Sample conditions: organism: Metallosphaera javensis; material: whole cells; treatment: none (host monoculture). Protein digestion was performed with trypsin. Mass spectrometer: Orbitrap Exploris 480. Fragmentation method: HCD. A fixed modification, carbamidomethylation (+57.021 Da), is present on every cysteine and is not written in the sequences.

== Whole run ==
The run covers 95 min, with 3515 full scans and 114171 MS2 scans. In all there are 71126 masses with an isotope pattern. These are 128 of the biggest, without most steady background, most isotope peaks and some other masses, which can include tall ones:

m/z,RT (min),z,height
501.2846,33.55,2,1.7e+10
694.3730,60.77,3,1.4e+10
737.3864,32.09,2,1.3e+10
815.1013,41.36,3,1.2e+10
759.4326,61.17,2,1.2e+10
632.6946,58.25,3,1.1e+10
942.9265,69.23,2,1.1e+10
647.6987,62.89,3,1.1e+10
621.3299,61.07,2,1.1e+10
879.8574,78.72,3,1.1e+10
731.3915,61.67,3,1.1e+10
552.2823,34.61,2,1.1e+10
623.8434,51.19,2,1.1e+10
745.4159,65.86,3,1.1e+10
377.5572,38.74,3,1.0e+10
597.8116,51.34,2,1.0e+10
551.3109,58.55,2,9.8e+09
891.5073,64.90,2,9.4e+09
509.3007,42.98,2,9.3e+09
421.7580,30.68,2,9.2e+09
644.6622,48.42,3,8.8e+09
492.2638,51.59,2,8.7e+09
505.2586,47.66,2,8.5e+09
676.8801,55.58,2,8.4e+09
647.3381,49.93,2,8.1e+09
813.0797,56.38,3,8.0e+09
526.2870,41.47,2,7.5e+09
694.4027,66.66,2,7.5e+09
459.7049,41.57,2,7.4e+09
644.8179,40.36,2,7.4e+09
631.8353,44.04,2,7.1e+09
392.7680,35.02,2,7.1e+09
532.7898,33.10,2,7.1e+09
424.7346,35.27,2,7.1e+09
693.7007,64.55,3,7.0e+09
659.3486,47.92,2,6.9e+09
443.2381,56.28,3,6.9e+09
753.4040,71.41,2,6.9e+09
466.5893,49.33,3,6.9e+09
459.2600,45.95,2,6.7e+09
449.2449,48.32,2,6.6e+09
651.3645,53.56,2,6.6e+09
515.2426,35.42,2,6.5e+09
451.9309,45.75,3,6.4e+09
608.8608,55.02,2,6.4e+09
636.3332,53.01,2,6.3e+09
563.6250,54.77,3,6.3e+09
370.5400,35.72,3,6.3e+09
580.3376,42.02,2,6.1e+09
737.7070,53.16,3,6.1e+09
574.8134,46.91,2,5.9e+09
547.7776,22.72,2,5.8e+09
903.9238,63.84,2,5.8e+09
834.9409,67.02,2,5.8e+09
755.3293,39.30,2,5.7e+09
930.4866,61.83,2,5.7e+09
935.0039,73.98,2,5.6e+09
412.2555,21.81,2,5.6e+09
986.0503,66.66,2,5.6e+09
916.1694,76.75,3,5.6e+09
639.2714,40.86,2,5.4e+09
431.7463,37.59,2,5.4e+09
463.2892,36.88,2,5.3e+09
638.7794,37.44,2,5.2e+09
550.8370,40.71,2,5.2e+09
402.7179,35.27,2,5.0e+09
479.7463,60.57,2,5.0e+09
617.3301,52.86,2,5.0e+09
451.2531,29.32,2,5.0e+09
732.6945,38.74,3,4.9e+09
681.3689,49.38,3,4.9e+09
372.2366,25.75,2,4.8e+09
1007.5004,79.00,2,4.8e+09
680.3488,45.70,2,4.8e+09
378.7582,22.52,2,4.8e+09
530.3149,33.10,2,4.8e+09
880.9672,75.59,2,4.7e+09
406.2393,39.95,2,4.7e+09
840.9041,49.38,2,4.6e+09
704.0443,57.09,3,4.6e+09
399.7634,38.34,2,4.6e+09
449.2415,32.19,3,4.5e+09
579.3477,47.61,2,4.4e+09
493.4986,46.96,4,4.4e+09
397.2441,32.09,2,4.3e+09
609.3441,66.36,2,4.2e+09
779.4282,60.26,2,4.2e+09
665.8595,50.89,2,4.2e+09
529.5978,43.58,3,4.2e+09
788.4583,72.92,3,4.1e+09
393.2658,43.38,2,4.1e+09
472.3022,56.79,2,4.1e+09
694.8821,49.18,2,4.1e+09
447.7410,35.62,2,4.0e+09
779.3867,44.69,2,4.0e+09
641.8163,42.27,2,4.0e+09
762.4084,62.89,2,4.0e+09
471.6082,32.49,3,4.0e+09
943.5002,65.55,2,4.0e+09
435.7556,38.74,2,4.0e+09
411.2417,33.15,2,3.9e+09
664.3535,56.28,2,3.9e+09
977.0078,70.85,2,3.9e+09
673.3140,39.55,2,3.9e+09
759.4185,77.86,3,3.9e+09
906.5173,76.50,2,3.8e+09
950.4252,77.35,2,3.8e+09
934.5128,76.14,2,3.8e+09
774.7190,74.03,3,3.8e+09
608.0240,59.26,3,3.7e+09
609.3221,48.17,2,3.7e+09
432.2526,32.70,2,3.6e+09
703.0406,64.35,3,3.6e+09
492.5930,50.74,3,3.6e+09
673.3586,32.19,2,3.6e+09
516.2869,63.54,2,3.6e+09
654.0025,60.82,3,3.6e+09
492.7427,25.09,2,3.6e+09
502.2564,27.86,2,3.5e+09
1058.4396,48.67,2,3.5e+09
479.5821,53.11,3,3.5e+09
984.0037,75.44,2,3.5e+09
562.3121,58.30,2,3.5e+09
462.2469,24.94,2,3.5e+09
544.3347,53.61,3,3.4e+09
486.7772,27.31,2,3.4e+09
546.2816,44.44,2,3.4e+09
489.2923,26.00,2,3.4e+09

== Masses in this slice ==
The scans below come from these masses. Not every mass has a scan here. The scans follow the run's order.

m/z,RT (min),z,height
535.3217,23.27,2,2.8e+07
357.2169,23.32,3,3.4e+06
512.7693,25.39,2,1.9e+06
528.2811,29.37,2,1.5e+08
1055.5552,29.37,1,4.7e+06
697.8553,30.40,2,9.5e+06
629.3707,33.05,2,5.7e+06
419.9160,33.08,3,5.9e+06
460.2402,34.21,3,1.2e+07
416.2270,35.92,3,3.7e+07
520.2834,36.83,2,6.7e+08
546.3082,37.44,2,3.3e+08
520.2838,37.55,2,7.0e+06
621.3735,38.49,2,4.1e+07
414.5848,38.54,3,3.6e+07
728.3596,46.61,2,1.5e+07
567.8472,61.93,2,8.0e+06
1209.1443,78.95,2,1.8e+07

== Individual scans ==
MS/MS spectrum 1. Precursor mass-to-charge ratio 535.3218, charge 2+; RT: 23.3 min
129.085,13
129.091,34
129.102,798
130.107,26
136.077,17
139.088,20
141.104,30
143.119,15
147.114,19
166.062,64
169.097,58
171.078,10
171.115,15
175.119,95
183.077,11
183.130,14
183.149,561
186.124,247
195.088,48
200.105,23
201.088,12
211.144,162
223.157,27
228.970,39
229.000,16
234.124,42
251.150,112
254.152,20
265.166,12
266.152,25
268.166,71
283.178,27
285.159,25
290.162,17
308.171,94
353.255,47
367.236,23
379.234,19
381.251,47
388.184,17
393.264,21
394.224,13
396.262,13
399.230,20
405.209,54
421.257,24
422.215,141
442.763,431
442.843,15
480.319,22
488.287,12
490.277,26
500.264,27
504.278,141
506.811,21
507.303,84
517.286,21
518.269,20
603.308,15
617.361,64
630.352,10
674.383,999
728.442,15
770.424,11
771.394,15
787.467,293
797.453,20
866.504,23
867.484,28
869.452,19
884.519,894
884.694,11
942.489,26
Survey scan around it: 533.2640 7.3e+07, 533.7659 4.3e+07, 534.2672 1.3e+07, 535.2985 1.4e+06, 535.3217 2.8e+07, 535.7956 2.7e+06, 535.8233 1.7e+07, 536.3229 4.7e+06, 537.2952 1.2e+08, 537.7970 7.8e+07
Peptide matches: {"GKPIGIVTER": 0.99}
Peak identities: 674.383 y6, 884.519 y8, 183.149 internal-PI-CO, 442.763 y8 2+, 787.467 y7, 186.124 b2, 211.144 internal-PI, 504.278 y4, 175.119 y1, 268.166 internal-PIG, 617.361 y5, 169.097 b2-NH3, 405.209 y3, 381.251 internal-PIGI, 283.178 b3, 266.152 b3-NH3, 866.504 y8-H2O, 480.319 internal-PIGIV, 506.811 y9 2+, 379.234 b4-NH3, 388.184 y3-NH3, 171.115 internal-IG, 143.119 internal-IG-CO, 396.262 b4, 265.166 b3-H2O

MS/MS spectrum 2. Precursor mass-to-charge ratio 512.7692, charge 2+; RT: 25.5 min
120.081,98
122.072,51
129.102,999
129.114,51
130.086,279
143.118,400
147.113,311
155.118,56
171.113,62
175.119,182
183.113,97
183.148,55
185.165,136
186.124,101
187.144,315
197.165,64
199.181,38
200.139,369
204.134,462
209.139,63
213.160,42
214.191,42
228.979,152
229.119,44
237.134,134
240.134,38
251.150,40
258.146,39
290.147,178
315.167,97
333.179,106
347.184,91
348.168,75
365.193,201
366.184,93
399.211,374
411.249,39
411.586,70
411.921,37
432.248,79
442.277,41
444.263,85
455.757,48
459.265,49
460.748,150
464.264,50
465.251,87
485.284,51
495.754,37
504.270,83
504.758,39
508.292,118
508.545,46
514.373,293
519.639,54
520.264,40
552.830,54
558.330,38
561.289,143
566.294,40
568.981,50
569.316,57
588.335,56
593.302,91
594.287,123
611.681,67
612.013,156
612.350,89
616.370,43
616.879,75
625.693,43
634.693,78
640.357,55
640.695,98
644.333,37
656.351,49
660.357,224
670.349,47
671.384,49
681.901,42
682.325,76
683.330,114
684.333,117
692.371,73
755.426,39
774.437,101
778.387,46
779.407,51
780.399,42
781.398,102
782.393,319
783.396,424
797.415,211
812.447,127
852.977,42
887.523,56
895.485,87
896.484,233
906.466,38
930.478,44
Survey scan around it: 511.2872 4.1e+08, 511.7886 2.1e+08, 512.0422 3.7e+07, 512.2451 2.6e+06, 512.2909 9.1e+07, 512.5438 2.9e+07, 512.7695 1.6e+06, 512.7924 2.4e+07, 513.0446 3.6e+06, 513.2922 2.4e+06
Peptide matches: {"NLHVEVEGK": 0.90}
Peak identities: 129.102 y1-H2O, 204.134 y2, 399.211 y7 2+, 200.139 a2, 147.113 y1, 130.086 y1-NH3, 660.357 y6, 797.415 y7, 365.193 b3, 561.289 y5, 333.179 y3, 186.124 y2-H2O, 315.167 y3-H2O, 593.302 b5, 347.184 b3-H2O, 432.248 y4, 348.168 b3-NH3, 692.371 b6, 779.407 y7-H2O, 464.264 b4, 455.757 y8 2+, 780.399 y7-NH3

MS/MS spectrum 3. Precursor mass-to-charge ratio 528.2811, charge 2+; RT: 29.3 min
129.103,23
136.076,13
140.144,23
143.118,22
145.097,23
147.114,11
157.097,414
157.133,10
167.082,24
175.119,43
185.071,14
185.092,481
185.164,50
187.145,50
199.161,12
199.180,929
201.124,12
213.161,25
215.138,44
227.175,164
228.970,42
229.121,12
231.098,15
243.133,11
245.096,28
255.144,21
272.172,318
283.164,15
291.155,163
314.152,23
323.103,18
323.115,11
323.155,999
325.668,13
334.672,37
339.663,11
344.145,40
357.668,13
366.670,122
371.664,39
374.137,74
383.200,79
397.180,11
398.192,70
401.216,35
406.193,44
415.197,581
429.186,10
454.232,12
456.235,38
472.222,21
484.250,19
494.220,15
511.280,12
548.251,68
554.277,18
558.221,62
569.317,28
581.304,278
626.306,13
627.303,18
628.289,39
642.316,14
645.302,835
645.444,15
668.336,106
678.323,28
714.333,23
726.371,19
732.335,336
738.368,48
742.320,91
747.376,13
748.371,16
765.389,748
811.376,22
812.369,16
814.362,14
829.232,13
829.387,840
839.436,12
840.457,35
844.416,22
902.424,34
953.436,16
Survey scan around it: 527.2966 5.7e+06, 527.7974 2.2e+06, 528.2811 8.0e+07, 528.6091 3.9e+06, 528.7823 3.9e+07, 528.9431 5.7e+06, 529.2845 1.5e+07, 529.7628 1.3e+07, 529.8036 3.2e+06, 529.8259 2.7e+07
Peptide matches: {"LIPSPM(+15.99)EPR": 0.99}
Peak identities: 323.155 y5 2+, 199.180 a2, 829.387 y7, 645.302 y5, 765.389 y7-CH4SO, 415.197 y7 2+, 185.092 internal-PS, 157.097 internal-PS-CO, 732.335 y6, 272.172 y2, 581.304 y5-CH4SO, 227.175 b2, 291.155 y5-CH4SO 2+, 366.670 y6 2+, 668.336 y6-CH4SO, 383.200 y3-H2O, 374.137 internal-PM(+15.99)E, 548.251 y4, 558.221 internal-PSPM(+15.99)E, 406.193 y7-H2O 2+, 175.119 y1, 334.672 y6-CH4SO 2+, 401.216 y3, 245.096 internal-PM(+15.99), 167.082 internal-PS-H2O, 314.152 y5-H2O 2+, 811.376 y7-H2O, 255.144 y2-NH3, 484.250 y4-CH4SO, 357.668 y6-H2O 2+

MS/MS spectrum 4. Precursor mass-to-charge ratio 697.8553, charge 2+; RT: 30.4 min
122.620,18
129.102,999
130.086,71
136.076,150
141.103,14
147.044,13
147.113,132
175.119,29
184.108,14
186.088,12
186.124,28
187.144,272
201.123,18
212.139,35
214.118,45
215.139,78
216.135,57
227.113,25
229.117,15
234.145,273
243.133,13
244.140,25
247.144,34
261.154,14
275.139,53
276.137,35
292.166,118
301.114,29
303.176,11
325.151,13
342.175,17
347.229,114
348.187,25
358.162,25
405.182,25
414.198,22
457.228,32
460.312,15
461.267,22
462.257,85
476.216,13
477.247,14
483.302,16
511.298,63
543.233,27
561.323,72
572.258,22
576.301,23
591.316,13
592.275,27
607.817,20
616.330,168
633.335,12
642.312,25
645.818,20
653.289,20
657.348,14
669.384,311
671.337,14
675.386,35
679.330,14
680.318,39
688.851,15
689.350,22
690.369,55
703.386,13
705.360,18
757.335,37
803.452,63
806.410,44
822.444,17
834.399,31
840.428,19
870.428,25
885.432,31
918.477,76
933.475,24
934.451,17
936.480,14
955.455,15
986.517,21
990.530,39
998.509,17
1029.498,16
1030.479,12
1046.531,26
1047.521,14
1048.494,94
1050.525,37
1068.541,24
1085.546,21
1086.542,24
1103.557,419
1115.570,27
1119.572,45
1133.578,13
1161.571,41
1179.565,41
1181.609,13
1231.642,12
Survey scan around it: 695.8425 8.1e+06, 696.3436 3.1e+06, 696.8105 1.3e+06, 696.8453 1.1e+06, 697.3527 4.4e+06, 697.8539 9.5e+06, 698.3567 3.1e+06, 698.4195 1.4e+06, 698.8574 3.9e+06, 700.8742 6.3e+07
Peptide matches: {"YKGQDLEVDISK": 0.90}
Peak identities: 129.102 y1-H2O, 1103.557 y10, 234.145 y2, 616.330 y11 2+, 136.076 Y immonium, 147.113 y1, 292.166 b2, 347.229 y3, 1048.494 b9, 462.257 y4, 215.139 internal-LE-CO, 918.477 y8, 561.323 y5, 130.086 y1-NH3, 803.452 y7, 216.135 y2-H2O, 690.369 y6, 275.139 b2-NH3, 1161.571 b10, 457.228 internal-DLEV, 834.399 b7, 301.114 internal-GQD, 186.124 internal-KG, 592.275 b5, 1046.531 y9, 358.162 internal-DLE, 933.475 b8, 1086.542 y10-NH3, 689.350 parent-NH3 2+, 414.198 internal-GQDL, 1085.546 y10-H2O, 607.817 y11-NH3 2+, 201.123 internal-IS, 705.360 b6, 229.117 internal-DL, 688.851 parent-H2O 2+, 477.247 b4, 243.133 internal-LE, 1133.578 a10, 1231.642 y11, 1030.479 b9-H2O, 186.088 internal-GQ

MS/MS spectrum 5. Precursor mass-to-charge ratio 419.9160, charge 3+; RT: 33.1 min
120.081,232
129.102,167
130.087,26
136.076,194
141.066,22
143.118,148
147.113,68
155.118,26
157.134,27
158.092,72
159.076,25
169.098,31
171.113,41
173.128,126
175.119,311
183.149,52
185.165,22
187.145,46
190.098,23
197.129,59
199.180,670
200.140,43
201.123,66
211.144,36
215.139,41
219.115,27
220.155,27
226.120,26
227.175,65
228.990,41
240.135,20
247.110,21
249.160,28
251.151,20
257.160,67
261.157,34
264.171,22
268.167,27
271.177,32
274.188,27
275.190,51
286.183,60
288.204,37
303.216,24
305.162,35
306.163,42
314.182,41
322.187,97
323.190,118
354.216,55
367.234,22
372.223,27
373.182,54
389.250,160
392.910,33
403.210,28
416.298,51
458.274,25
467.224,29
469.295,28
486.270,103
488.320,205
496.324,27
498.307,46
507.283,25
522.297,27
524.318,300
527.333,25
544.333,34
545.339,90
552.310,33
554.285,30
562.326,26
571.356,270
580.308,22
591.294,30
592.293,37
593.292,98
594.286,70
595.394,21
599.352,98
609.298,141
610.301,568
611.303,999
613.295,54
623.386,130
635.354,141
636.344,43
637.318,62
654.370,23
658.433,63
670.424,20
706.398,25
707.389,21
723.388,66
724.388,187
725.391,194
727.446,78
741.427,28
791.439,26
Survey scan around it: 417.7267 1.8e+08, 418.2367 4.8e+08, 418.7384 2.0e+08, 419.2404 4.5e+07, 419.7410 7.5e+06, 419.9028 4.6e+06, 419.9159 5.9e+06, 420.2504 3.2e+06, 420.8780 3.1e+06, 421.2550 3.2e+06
Peptide matches: {"KGAPIGVM(+15.99)VTLR": 0.99}
Peak identities: 175.119 y1, 524.318 b6, 571.356 y5-CH4SO, 120.081 b3-H2O 2+, 488.320 y4, 389.250 y3, 635.354 y5, 623.386 b7, 727.446 y7-CH4SO, 158.092 y1-NH3, 257.160 b3, 354.216 b4, 288.204 y2, 271.177 y2-NH3, 169.098 b2-NH3, 268.167 internal-PIG, 372.223 y3-NH3, 496.324 a6, 226.120 internal-GAP, 791.439 y7, 367.234 internal-PIGV, 595.394 a7, 670.424 y6-CH4SO, 240.135 b3-NH3

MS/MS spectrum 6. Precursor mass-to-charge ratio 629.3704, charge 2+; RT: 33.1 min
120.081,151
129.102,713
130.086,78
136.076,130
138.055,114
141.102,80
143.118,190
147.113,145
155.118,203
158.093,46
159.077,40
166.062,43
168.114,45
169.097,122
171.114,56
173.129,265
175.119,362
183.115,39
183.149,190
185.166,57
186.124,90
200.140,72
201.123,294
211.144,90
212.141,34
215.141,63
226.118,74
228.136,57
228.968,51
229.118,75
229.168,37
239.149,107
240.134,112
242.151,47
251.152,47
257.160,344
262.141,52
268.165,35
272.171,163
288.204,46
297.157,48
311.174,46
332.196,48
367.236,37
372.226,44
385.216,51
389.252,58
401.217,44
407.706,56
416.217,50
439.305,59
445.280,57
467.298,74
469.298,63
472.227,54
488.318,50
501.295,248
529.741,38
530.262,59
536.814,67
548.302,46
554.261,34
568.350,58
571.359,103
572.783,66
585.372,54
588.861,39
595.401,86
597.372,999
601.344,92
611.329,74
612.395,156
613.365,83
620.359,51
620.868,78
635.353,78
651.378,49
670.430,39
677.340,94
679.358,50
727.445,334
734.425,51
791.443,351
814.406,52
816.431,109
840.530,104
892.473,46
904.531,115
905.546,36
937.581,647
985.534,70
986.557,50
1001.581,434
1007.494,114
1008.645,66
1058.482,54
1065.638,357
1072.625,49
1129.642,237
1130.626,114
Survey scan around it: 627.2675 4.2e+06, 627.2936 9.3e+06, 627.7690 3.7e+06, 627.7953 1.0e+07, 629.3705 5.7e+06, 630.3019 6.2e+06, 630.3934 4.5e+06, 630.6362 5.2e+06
Same neutral mass as scan 5, in a different charge state and at about the same time. Recurring here: scan 5's b3, y1, y2, y3, y4, y5 and y7.
Peptide matches: {"KGAPIGVM(+15.99)VTLR": 0.99}
Peak identities: 597.372 parent-CH4SO 2+, 937.581 y9-CH4SO, 1001.581 y9, 175.119 y1, 1065.638 y11-CH4SO, 791.443 y7, 257.160 b3, 727.445 y7-CH4SO, 501.295 y9 2+, 1129.642 y11, 169.097 b2-NH3, 904.531 y8, 240.134 b3-NH3, 239.149 b3-H2O, 840.530 y8-CH4SO, 571.359 y5-CH4SO, 186.124 b2, 635.353 y5, 226.118 internal-GAP, 467.298 b5, 536.814 y10 2+, 469.298 y9-CH4SO 2+, 439.305 a5, 389.252 y3, 734.425 y6, 488.318 y4, 1072.625 y10, 158.093 y1-NH3, 288.204 y2, 168.114 b2-H2O, 372.226 y3-NH3, 670.430 y6-CH4SO, 367.236 internal-PIGV, 229.168 a3, 268.165 internal-PIG

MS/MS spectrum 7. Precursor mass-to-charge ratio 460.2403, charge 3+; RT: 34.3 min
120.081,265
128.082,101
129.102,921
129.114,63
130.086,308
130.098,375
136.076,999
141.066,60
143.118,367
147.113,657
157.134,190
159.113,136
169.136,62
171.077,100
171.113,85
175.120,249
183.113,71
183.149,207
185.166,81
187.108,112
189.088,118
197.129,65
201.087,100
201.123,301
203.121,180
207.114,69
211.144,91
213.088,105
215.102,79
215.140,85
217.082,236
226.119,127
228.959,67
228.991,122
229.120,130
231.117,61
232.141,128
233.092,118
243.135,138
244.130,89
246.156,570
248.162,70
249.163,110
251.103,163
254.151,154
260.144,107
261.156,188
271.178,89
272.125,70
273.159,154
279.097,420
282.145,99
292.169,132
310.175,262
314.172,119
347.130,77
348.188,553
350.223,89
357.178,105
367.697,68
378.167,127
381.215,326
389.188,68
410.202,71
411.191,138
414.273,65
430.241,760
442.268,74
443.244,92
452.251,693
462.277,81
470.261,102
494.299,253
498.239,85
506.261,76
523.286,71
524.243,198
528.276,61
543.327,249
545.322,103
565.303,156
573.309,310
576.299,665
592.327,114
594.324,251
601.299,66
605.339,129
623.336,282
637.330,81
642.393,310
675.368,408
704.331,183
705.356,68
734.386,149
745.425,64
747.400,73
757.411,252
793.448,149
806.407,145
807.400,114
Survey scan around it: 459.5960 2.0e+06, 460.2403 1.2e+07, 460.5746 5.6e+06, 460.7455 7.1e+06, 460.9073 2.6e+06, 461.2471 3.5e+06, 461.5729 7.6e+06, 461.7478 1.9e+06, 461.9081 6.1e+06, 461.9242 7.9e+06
Peptide matches: {"MKEAIMVDISNK": 0.99}
Peak identities: 129.102 y1-H2O, 576.299 y5, 147.113 y1, 348.188 y3, 675.368 y6, 573.309 b5, 130.086 y1-NH3, 261.156 y2, 806.407 y7, 260.144 b2, 244.130 y2-NH3, 389.188 b3

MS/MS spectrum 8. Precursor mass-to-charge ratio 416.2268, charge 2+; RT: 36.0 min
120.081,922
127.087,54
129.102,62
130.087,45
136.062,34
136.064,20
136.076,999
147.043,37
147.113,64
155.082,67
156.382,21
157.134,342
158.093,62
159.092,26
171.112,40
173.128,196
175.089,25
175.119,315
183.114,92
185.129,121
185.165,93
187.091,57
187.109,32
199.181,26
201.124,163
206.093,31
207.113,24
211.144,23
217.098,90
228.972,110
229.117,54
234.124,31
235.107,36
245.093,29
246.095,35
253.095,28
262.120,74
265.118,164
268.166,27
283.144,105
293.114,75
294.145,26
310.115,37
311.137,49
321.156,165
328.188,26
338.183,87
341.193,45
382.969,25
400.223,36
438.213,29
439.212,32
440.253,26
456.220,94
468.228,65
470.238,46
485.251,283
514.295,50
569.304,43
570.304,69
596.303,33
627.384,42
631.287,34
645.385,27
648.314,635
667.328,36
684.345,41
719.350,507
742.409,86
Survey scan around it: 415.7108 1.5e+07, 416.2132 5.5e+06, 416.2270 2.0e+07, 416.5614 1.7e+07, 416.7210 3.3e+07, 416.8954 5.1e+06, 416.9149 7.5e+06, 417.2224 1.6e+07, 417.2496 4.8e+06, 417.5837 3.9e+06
Peptide matches: none found

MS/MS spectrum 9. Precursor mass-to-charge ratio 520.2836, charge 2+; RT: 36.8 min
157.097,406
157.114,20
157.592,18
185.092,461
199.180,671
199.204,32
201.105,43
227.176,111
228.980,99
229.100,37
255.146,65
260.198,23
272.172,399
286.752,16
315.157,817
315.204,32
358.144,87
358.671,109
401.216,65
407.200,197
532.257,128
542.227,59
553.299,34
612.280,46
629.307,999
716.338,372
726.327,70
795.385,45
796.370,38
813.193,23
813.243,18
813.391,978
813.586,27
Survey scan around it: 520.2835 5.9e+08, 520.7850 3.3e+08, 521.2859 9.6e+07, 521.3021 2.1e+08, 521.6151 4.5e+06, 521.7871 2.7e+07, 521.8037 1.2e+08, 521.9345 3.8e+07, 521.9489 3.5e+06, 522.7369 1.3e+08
Relative to scan 3, this peptide measures about 16.00 Da lighter. The peaks in common include scan 3's b2, y2 and y3. Moved by the same mass, divided by the ion's charge: scan 3's y4 to 532.257, y5 to 629.307, y5 2+ to 315.157, y6 to 716.338, y6 2+ to 358.671.
Peptide matches: {"LIPSPMEPR": 0.99}
Peak identities: 629.307 y5, 813.391 y7, 315.157 y5 2+, 199.180 a2, 185.092 internal-PS, 157.097 internal-PS-CO, 272.172 y2, 716.338 y6, 407.200 y7 2+, 532.257 y4, 227.176 b2, 358.671 y6 2+, 358.144 internal-PME, 255.146 y2-NH3, 401.216 y3, 542.227 internal-PSPME, 612.280 y5-NH3, 795.385 y7-H2O, 201.105 internal-PM-CO, 796.370 y7-NH3, 229.100 internal-PM

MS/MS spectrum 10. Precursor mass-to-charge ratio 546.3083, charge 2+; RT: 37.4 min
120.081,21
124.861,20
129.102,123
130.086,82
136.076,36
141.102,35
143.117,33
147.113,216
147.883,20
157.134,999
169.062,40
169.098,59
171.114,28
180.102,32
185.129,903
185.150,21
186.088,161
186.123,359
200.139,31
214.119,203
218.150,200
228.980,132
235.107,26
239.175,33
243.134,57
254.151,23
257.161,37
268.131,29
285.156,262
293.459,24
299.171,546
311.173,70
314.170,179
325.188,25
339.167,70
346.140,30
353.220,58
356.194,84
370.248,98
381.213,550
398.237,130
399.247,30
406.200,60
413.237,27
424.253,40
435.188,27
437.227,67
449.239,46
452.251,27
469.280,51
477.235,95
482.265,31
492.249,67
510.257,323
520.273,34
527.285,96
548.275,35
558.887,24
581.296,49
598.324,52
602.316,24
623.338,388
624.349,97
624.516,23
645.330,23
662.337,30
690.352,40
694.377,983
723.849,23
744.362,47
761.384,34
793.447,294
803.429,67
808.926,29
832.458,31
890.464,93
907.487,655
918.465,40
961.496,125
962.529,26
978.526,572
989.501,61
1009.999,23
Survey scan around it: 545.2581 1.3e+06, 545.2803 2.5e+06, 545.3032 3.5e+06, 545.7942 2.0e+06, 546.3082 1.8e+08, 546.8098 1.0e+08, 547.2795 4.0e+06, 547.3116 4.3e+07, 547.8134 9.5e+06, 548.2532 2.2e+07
Peptide matches: unassigned

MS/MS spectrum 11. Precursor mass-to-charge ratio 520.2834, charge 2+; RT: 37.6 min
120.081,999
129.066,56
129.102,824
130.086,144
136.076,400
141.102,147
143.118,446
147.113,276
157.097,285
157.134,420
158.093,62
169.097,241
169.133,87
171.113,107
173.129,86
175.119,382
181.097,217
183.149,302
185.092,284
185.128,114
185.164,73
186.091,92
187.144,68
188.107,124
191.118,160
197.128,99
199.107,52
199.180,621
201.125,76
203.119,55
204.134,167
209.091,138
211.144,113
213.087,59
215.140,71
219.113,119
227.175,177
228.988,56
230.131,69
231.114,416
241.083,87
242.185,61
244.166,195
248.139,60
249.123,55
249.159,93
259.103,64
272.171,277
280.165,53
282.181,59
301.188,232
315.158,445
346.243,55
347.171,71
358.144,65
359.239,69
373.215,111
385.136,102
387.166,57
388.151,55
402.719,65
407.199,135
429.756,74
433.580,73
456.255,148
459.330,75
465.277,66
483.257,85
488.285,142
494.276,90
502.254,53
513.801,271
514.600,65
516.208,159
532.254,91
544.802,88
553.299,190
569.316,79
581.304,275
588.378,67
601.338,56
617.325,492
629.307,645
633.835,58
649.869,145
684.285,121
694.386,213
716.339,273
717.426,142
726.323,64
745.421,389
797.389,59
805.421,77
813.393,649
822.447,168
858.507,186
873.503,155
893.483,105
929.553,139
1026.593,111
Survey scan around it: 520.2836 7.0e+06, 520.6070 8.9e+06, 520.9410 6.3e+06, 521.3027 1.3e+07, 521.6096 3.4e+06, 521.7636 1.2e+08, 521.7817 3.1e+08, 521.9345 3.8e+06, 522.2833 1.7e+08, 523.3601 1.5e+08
The same precursor as scan 9. Recurring here: scan 9's b2, y2, y4, y5, y5 2+, y6, y7 and y7 2+.
Peptide matches: {"LIPSPMEPR": 0.99}
Peak identities: 813.393 y7, 629.307 y5, 199.180 a2, 315.158 y5 2+, 175.119 y1, 272.171 y2, 716.339 y6, 227.175 b2, 407.199 y7 2+, 532.254 y4, 358.144 internal-PME, 158.093 y1-NH3

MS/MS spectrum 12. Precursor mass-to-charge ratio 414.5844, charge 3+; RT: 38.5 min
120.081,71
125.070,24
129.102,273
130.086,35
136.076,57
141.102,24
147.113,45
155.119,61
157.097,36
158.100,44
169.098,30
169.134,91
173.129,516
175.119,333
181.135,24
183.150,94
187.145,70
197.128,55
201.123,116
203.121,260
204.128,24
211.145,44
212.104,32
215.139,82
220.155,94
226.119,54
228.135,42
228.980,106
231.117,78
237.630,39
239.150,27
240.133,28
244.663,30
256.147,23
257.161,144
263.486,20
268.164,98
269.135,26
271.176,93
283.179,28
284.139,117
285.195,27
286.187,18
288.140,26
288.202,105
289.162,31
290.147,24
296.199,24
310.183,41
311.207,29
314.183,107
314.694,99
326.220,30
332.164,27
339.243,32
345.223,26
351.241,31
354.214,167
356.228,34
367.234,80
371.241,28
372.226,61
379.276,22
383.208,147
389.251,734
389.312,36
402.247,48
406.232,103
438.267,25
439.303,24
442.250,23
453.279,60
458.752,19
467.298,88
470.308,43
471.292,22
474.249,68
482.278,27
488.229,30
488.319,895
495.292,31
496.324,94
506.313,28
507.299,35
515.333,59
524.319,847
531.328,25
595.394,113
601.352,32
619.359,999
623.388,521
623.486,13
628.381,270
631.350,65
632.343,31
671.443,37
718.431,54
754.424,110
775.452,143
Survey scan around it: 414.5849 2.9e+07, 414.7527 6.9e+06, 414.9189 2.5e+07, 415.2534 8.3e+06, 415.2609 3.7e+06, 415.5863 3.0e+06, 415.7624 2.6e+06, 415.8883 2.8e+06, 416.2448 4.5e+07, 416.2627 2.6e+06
Against scan 5, the neutral mass is about 15.99 Da lighter. Shared peaks include scan 5's b3, b4, b6, b7, y1, y2, y3 and y4. Shifted by that mass: scan 5's y5 to 619.359, y7 to 775.452.
Peptide matches: {"KGAPIGVMVTLR": 0.99}
Peak identities: 619.359 y5, 488.319 y4, 524.319 b6, 389.251 y3, 623.388 b7, 173.129 internal-VT-CO, 175.119 y1, 129.102 internal-GV-CO, 203.121 internal-VM-CO, 354.214 b4, 257.161 b3, 775.452 y7, 201.123 internal-VT, 595.394 a7, 754.424 b8, 288.202 y2, 268.164 internal-PIG, 496.324 a6, 183.150 internal-PI-CO, 271.176 y2-NH3, 467.298 b5, 215.139 internal-TL, 367.234 internal-PIGV, 231.117 internal-VM, 120.081 b3-H2O 2+, 187.145 internal-TL-CO, 372.226 y3-NH3, 197.128 internal-TL-H2O, 718.431 y6, 226.119 internal-GAP, 211.145 internal-PI, 470.308 y4-H2O, 310.183 y5 2+, 157.097 internal-GV, 601.352 y5-H2O, 169.098 b2-NH3, 326.220 a4, 244.663 y4 2+, 506.313 b6-H2O, 371.241 y3-H2O, 240.133 b3-NH3, 239.150 b3-H2O, 332.164 internal-MVT, 288.140 internal-GVM, 439.303 a5, 471.292 y4-NH3

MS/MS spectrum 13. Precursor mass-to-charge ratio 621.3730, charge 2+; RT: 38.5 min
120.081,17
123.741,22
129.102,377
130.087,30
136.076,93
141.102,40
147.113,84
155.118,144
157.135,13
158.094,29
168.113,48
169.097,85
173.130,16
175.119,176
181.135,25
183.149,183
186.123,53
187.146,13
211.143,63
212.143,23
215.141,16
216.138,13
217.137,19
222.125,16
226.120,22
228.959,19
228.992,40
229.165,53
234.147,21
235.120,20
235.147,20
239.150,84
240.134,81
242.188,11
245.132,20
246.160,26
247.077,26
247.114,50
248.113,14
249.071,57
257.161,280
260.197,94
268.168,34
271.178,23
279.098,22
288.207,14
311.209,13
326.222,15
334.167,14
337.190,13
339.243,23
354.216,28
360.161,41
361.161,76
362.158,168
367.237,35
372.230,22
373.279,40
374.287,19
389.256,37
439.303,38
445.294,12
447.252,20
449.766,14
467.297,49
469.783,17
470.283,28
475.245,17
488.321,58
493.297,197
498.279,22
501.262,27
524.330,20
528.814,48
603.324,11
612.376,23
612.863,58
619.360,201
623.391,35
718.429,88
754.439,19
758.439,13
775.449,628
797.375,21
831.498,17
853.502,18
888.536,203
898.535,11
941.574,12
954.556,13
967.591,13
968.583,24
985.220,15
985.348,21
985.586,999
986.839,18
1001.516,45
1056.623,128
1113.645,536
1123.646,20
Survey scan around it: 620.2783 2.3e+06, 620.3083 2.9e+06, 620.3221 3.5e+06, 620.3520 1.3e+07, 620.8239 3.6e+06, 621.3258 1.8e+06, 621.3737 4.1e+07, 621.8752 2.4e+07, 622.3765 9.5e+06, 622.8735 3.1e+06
The same neutral mass as scan 12, at another charge and at about the same time. Shared peaks include scan 12's b8, y1, y2, y3, y4, y5, y6 and y7.
Peptide matches: {"KGAPIGVMVTLR": 0.99}
Peak identities: 985.586 y9, 775.449 y7, 1113.645 y11, 257.161 b3, 888.536 y8, 619.360 y5, 493.297 y9 2+, 183.149 internal-PI-CO, 175.119 y1, 1056.623 y10, 718.429 y6, 169.097 b2-NH3, 239.150 b3-H2O, 240.134 b3-NH3, 211.143 internal-PI, 612.863 parent-NH3 2+, 488.321 y4, 186.123 b2, 229.165 a3, 467.297 b5, 168.113 b2-H2O, 528.814 y10 2+, 439.303 a5, 389.256 y3, 367.237 internal-PIGV, 623.391 b7, 268.168 internal-PIG, 158.094 y1-NH3, 354.216 b4, 271.178 y2-NH3, 612.376 parent-H2O 2+, 498.279 internal-PIGVM, 226.120 internal-GAP, 372.230 y3-NH3, 754.439 b8, 853.502 b9, 215.141 internal-TL, 326.222 a4, 288.207 y2, 954.556 b10, 187.146 internal-TL-CO, 337.190 b4-NH3, 967.591 y9-H2O

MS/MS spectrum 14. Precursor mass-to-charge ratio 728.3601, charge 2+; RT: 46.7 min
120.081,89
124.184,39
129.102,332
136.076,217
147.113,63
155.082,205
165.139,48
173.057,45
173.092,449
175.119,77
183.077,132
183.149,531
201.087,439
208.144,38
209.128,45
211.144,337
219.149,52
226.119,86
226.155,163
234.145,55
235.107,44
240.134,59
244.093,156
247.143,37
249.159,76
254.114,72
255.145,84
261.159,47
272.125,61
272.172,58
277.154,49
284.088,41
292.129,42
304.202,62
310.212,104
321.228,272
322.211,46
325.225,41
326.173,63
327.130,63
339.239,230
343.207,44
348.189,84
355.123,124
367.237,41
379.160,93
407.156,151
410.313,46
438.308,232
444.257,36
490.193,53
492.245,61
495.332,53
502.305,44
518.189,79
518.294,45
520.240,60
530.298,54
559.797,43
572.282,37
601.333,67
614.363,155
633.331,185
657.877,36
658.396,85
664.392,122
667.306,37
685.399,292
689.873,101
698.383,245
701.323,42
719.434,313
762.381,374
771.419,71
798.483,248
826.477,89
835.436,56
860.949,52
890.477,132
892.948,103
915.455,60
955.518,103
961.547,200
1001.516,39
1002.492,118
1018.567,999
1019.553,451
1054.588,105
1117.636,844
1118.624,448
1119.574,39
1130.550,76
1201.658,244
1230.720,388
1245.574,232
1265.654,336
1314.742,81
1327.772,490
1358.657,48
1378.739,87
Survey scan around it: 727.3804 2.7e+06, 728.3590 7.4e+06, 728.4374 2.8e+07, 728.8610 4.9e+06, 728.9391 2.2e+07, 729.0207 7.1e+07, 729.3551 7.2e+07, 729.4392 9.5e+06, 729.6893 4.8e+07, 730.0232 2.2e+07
Peptide matches: {"PIDQSTIEYYAR": 0.90}
Peak identities: 183.149 a2, 211.144 b2, 1245.574 y10, 136.076 Y immonium, 1002.492 y8, 175.119 y1, 1130.550 y9, 326.173 b3, 915.455 y7, 1358.657 y11, 701.323 y5, 572.282 y4

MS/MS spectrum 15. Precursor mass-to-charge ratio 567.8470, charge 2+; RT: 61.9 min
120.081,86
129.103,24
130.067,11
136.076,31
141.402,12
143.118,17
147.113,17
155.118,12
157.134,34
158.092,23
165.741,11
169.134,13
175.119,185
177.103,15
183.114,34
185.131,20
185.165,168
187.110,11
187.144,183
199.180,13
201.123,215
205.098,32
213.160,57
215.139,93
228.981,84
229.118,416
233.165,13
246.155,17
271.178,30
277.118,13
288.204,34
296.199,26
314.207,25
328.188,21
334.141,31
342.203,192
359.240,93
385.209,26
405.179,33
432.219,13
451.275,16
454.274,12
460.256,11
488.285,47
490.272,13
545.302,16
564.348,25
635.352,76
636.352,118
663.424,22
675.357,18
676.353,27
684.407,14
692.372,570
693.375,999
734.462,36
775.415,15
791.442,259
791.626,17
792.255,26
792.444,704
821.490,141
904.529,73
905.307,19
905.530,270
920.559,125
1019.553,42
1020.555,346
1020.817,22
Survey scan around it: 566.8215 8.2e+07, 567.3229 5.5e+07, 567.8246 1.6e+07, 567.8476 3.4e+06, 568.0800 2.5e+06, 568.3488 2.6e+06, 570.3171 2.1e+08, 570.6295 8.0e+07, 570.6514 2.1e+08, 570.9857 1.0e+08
Peptide matches: {"TLVSAVLYLR": 0.99}
Peak identities: 175.119 y1, 187.144 a2, 821.490 y7, 920.559 y8, 215.139 b2, 734.462 y6, 288.204 y2, 136.076 Y immonium, 271.178 y2-NH3, 296.199 b3-H2O, 564.348 y4, 314.207 b3, 158.092 y1-NH3, 663.424 y5, 451.275 y3, 454.274 b5-H2O
Further peaks fit a co-eluting peptide: IDIVGFEAIR/2 at m/z 566.82, with 229.118 b2, 342.203 b3, 359.240 y3, 488.285 y4, 635.352 y5, 692.372 y6, 791.442 y7, 904.529 y8, 1019.553 y9

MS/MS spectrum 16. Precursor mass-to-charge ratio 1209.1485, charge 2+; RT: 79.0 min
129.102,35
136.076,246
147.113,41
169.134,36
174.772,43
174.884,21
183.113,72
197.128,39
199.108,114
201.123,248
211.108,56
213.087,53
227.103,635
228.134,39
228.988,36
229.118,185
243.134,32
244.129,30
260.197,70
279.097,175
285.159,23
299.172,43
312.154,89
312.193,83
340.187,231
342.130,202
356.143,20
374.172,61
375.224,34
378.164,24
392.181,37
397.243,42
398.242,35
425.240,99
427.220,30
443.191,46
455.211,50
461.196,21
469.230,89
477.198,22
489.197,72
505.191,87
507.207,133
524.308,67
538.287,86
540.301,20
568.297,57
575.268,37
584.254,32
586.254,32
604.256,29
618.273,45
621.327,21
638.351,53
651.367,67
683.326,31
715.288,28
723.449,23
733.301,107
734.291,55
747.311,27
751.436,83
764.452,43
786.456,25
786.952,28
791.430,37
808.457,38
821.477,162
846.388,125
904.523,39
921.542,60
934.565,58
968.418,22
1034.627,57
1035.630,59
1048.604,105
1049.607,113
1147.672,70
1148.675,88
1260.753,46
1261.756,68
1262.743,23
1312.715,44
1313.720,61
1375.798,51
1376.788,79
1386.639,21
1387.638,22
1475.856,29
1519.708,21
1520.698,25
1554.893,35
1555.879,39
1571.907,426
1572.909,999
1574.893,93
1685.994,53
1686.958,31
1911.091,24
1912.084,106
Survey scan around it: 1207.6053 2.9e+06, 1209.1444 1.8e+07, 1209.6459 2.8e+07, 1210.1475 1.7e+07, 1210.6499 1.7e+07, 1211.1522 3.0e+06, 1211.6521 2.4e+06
Peptide matches: {"EVYDPEIPVDIVNLGLIYDLK": 0.99}
Peak identities: 1571.907 y14, 201.123 a2, 136.076 Y immonium, 340.187 internal-PEI, 342.130 internal-DPE, 229.118 b2, 821.477 y7, 507.207 b4, 846.388 b7, 1049.607 y9 isotope, 733.301 b6, 1048.604 y9, 425.240 internal-IPVD, 312.154 internal-PVD, 1148.675 y10 isotope, 505.191 internal-YDPE, 538.287 y4, 489.197 b4-H2O, 1147.672 y10, 260.197 y2, 1261.756 y11 isotope, 651.367 y5, 524.308 internal-PVDIV, 374.172 b3-H2O, 934.565 y8, 211.108 b2-H2O, 638.351 internal-PVDIVN, 455.211 internal-DPEI, 1260.753 y11, 764.452 y6, 147.113 y1, 392.181 b3, 1554.893 y14-NH3, 398.242 internal-NLGL, 129.102 y1-H2O, 375.224 y3, 586.254 b5-H2O, 604.256 b5, 715.288 b6-H2O, 786.952 y14 2+ isotope, 786.456 y14 2+, 378.164 internal-VYD, 1911.091 y17

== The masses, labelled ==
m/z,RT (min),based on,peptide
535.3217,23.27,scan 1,GKPIGIVTER
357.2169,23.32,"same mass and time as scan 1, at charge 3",GKPIGIVTER
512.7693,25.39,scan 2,NLHVEVEGK
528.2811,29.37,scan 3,LIPSPM(+15.99)EPR
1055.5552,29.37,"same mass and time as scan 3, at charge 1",LIPSPM(+15.99)EPR
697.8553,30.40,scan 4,YKGQDLEVDISK
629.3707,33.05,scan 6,KGAPIGVM(+15.99)VTLR
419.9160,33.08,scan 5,KGAPIGVM(+15.99)VTLR
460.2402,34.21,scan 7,MKEAIMVDISNK
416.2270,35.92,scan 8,unknown
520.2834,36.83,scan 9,LIPSPMEPR
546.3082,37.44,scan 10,unknown
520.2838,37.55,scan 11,LIPSPMEPR
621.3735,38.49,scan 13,KGAPIGVMVTLR
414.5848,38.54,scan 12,KGAPIGVMVTLR
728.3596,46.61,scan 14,PIDQSTIEYYAR
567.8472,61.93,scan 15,TLVSAVLYLR
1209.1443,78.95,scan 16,EVYDPEIPVDIVNLGLIYDLK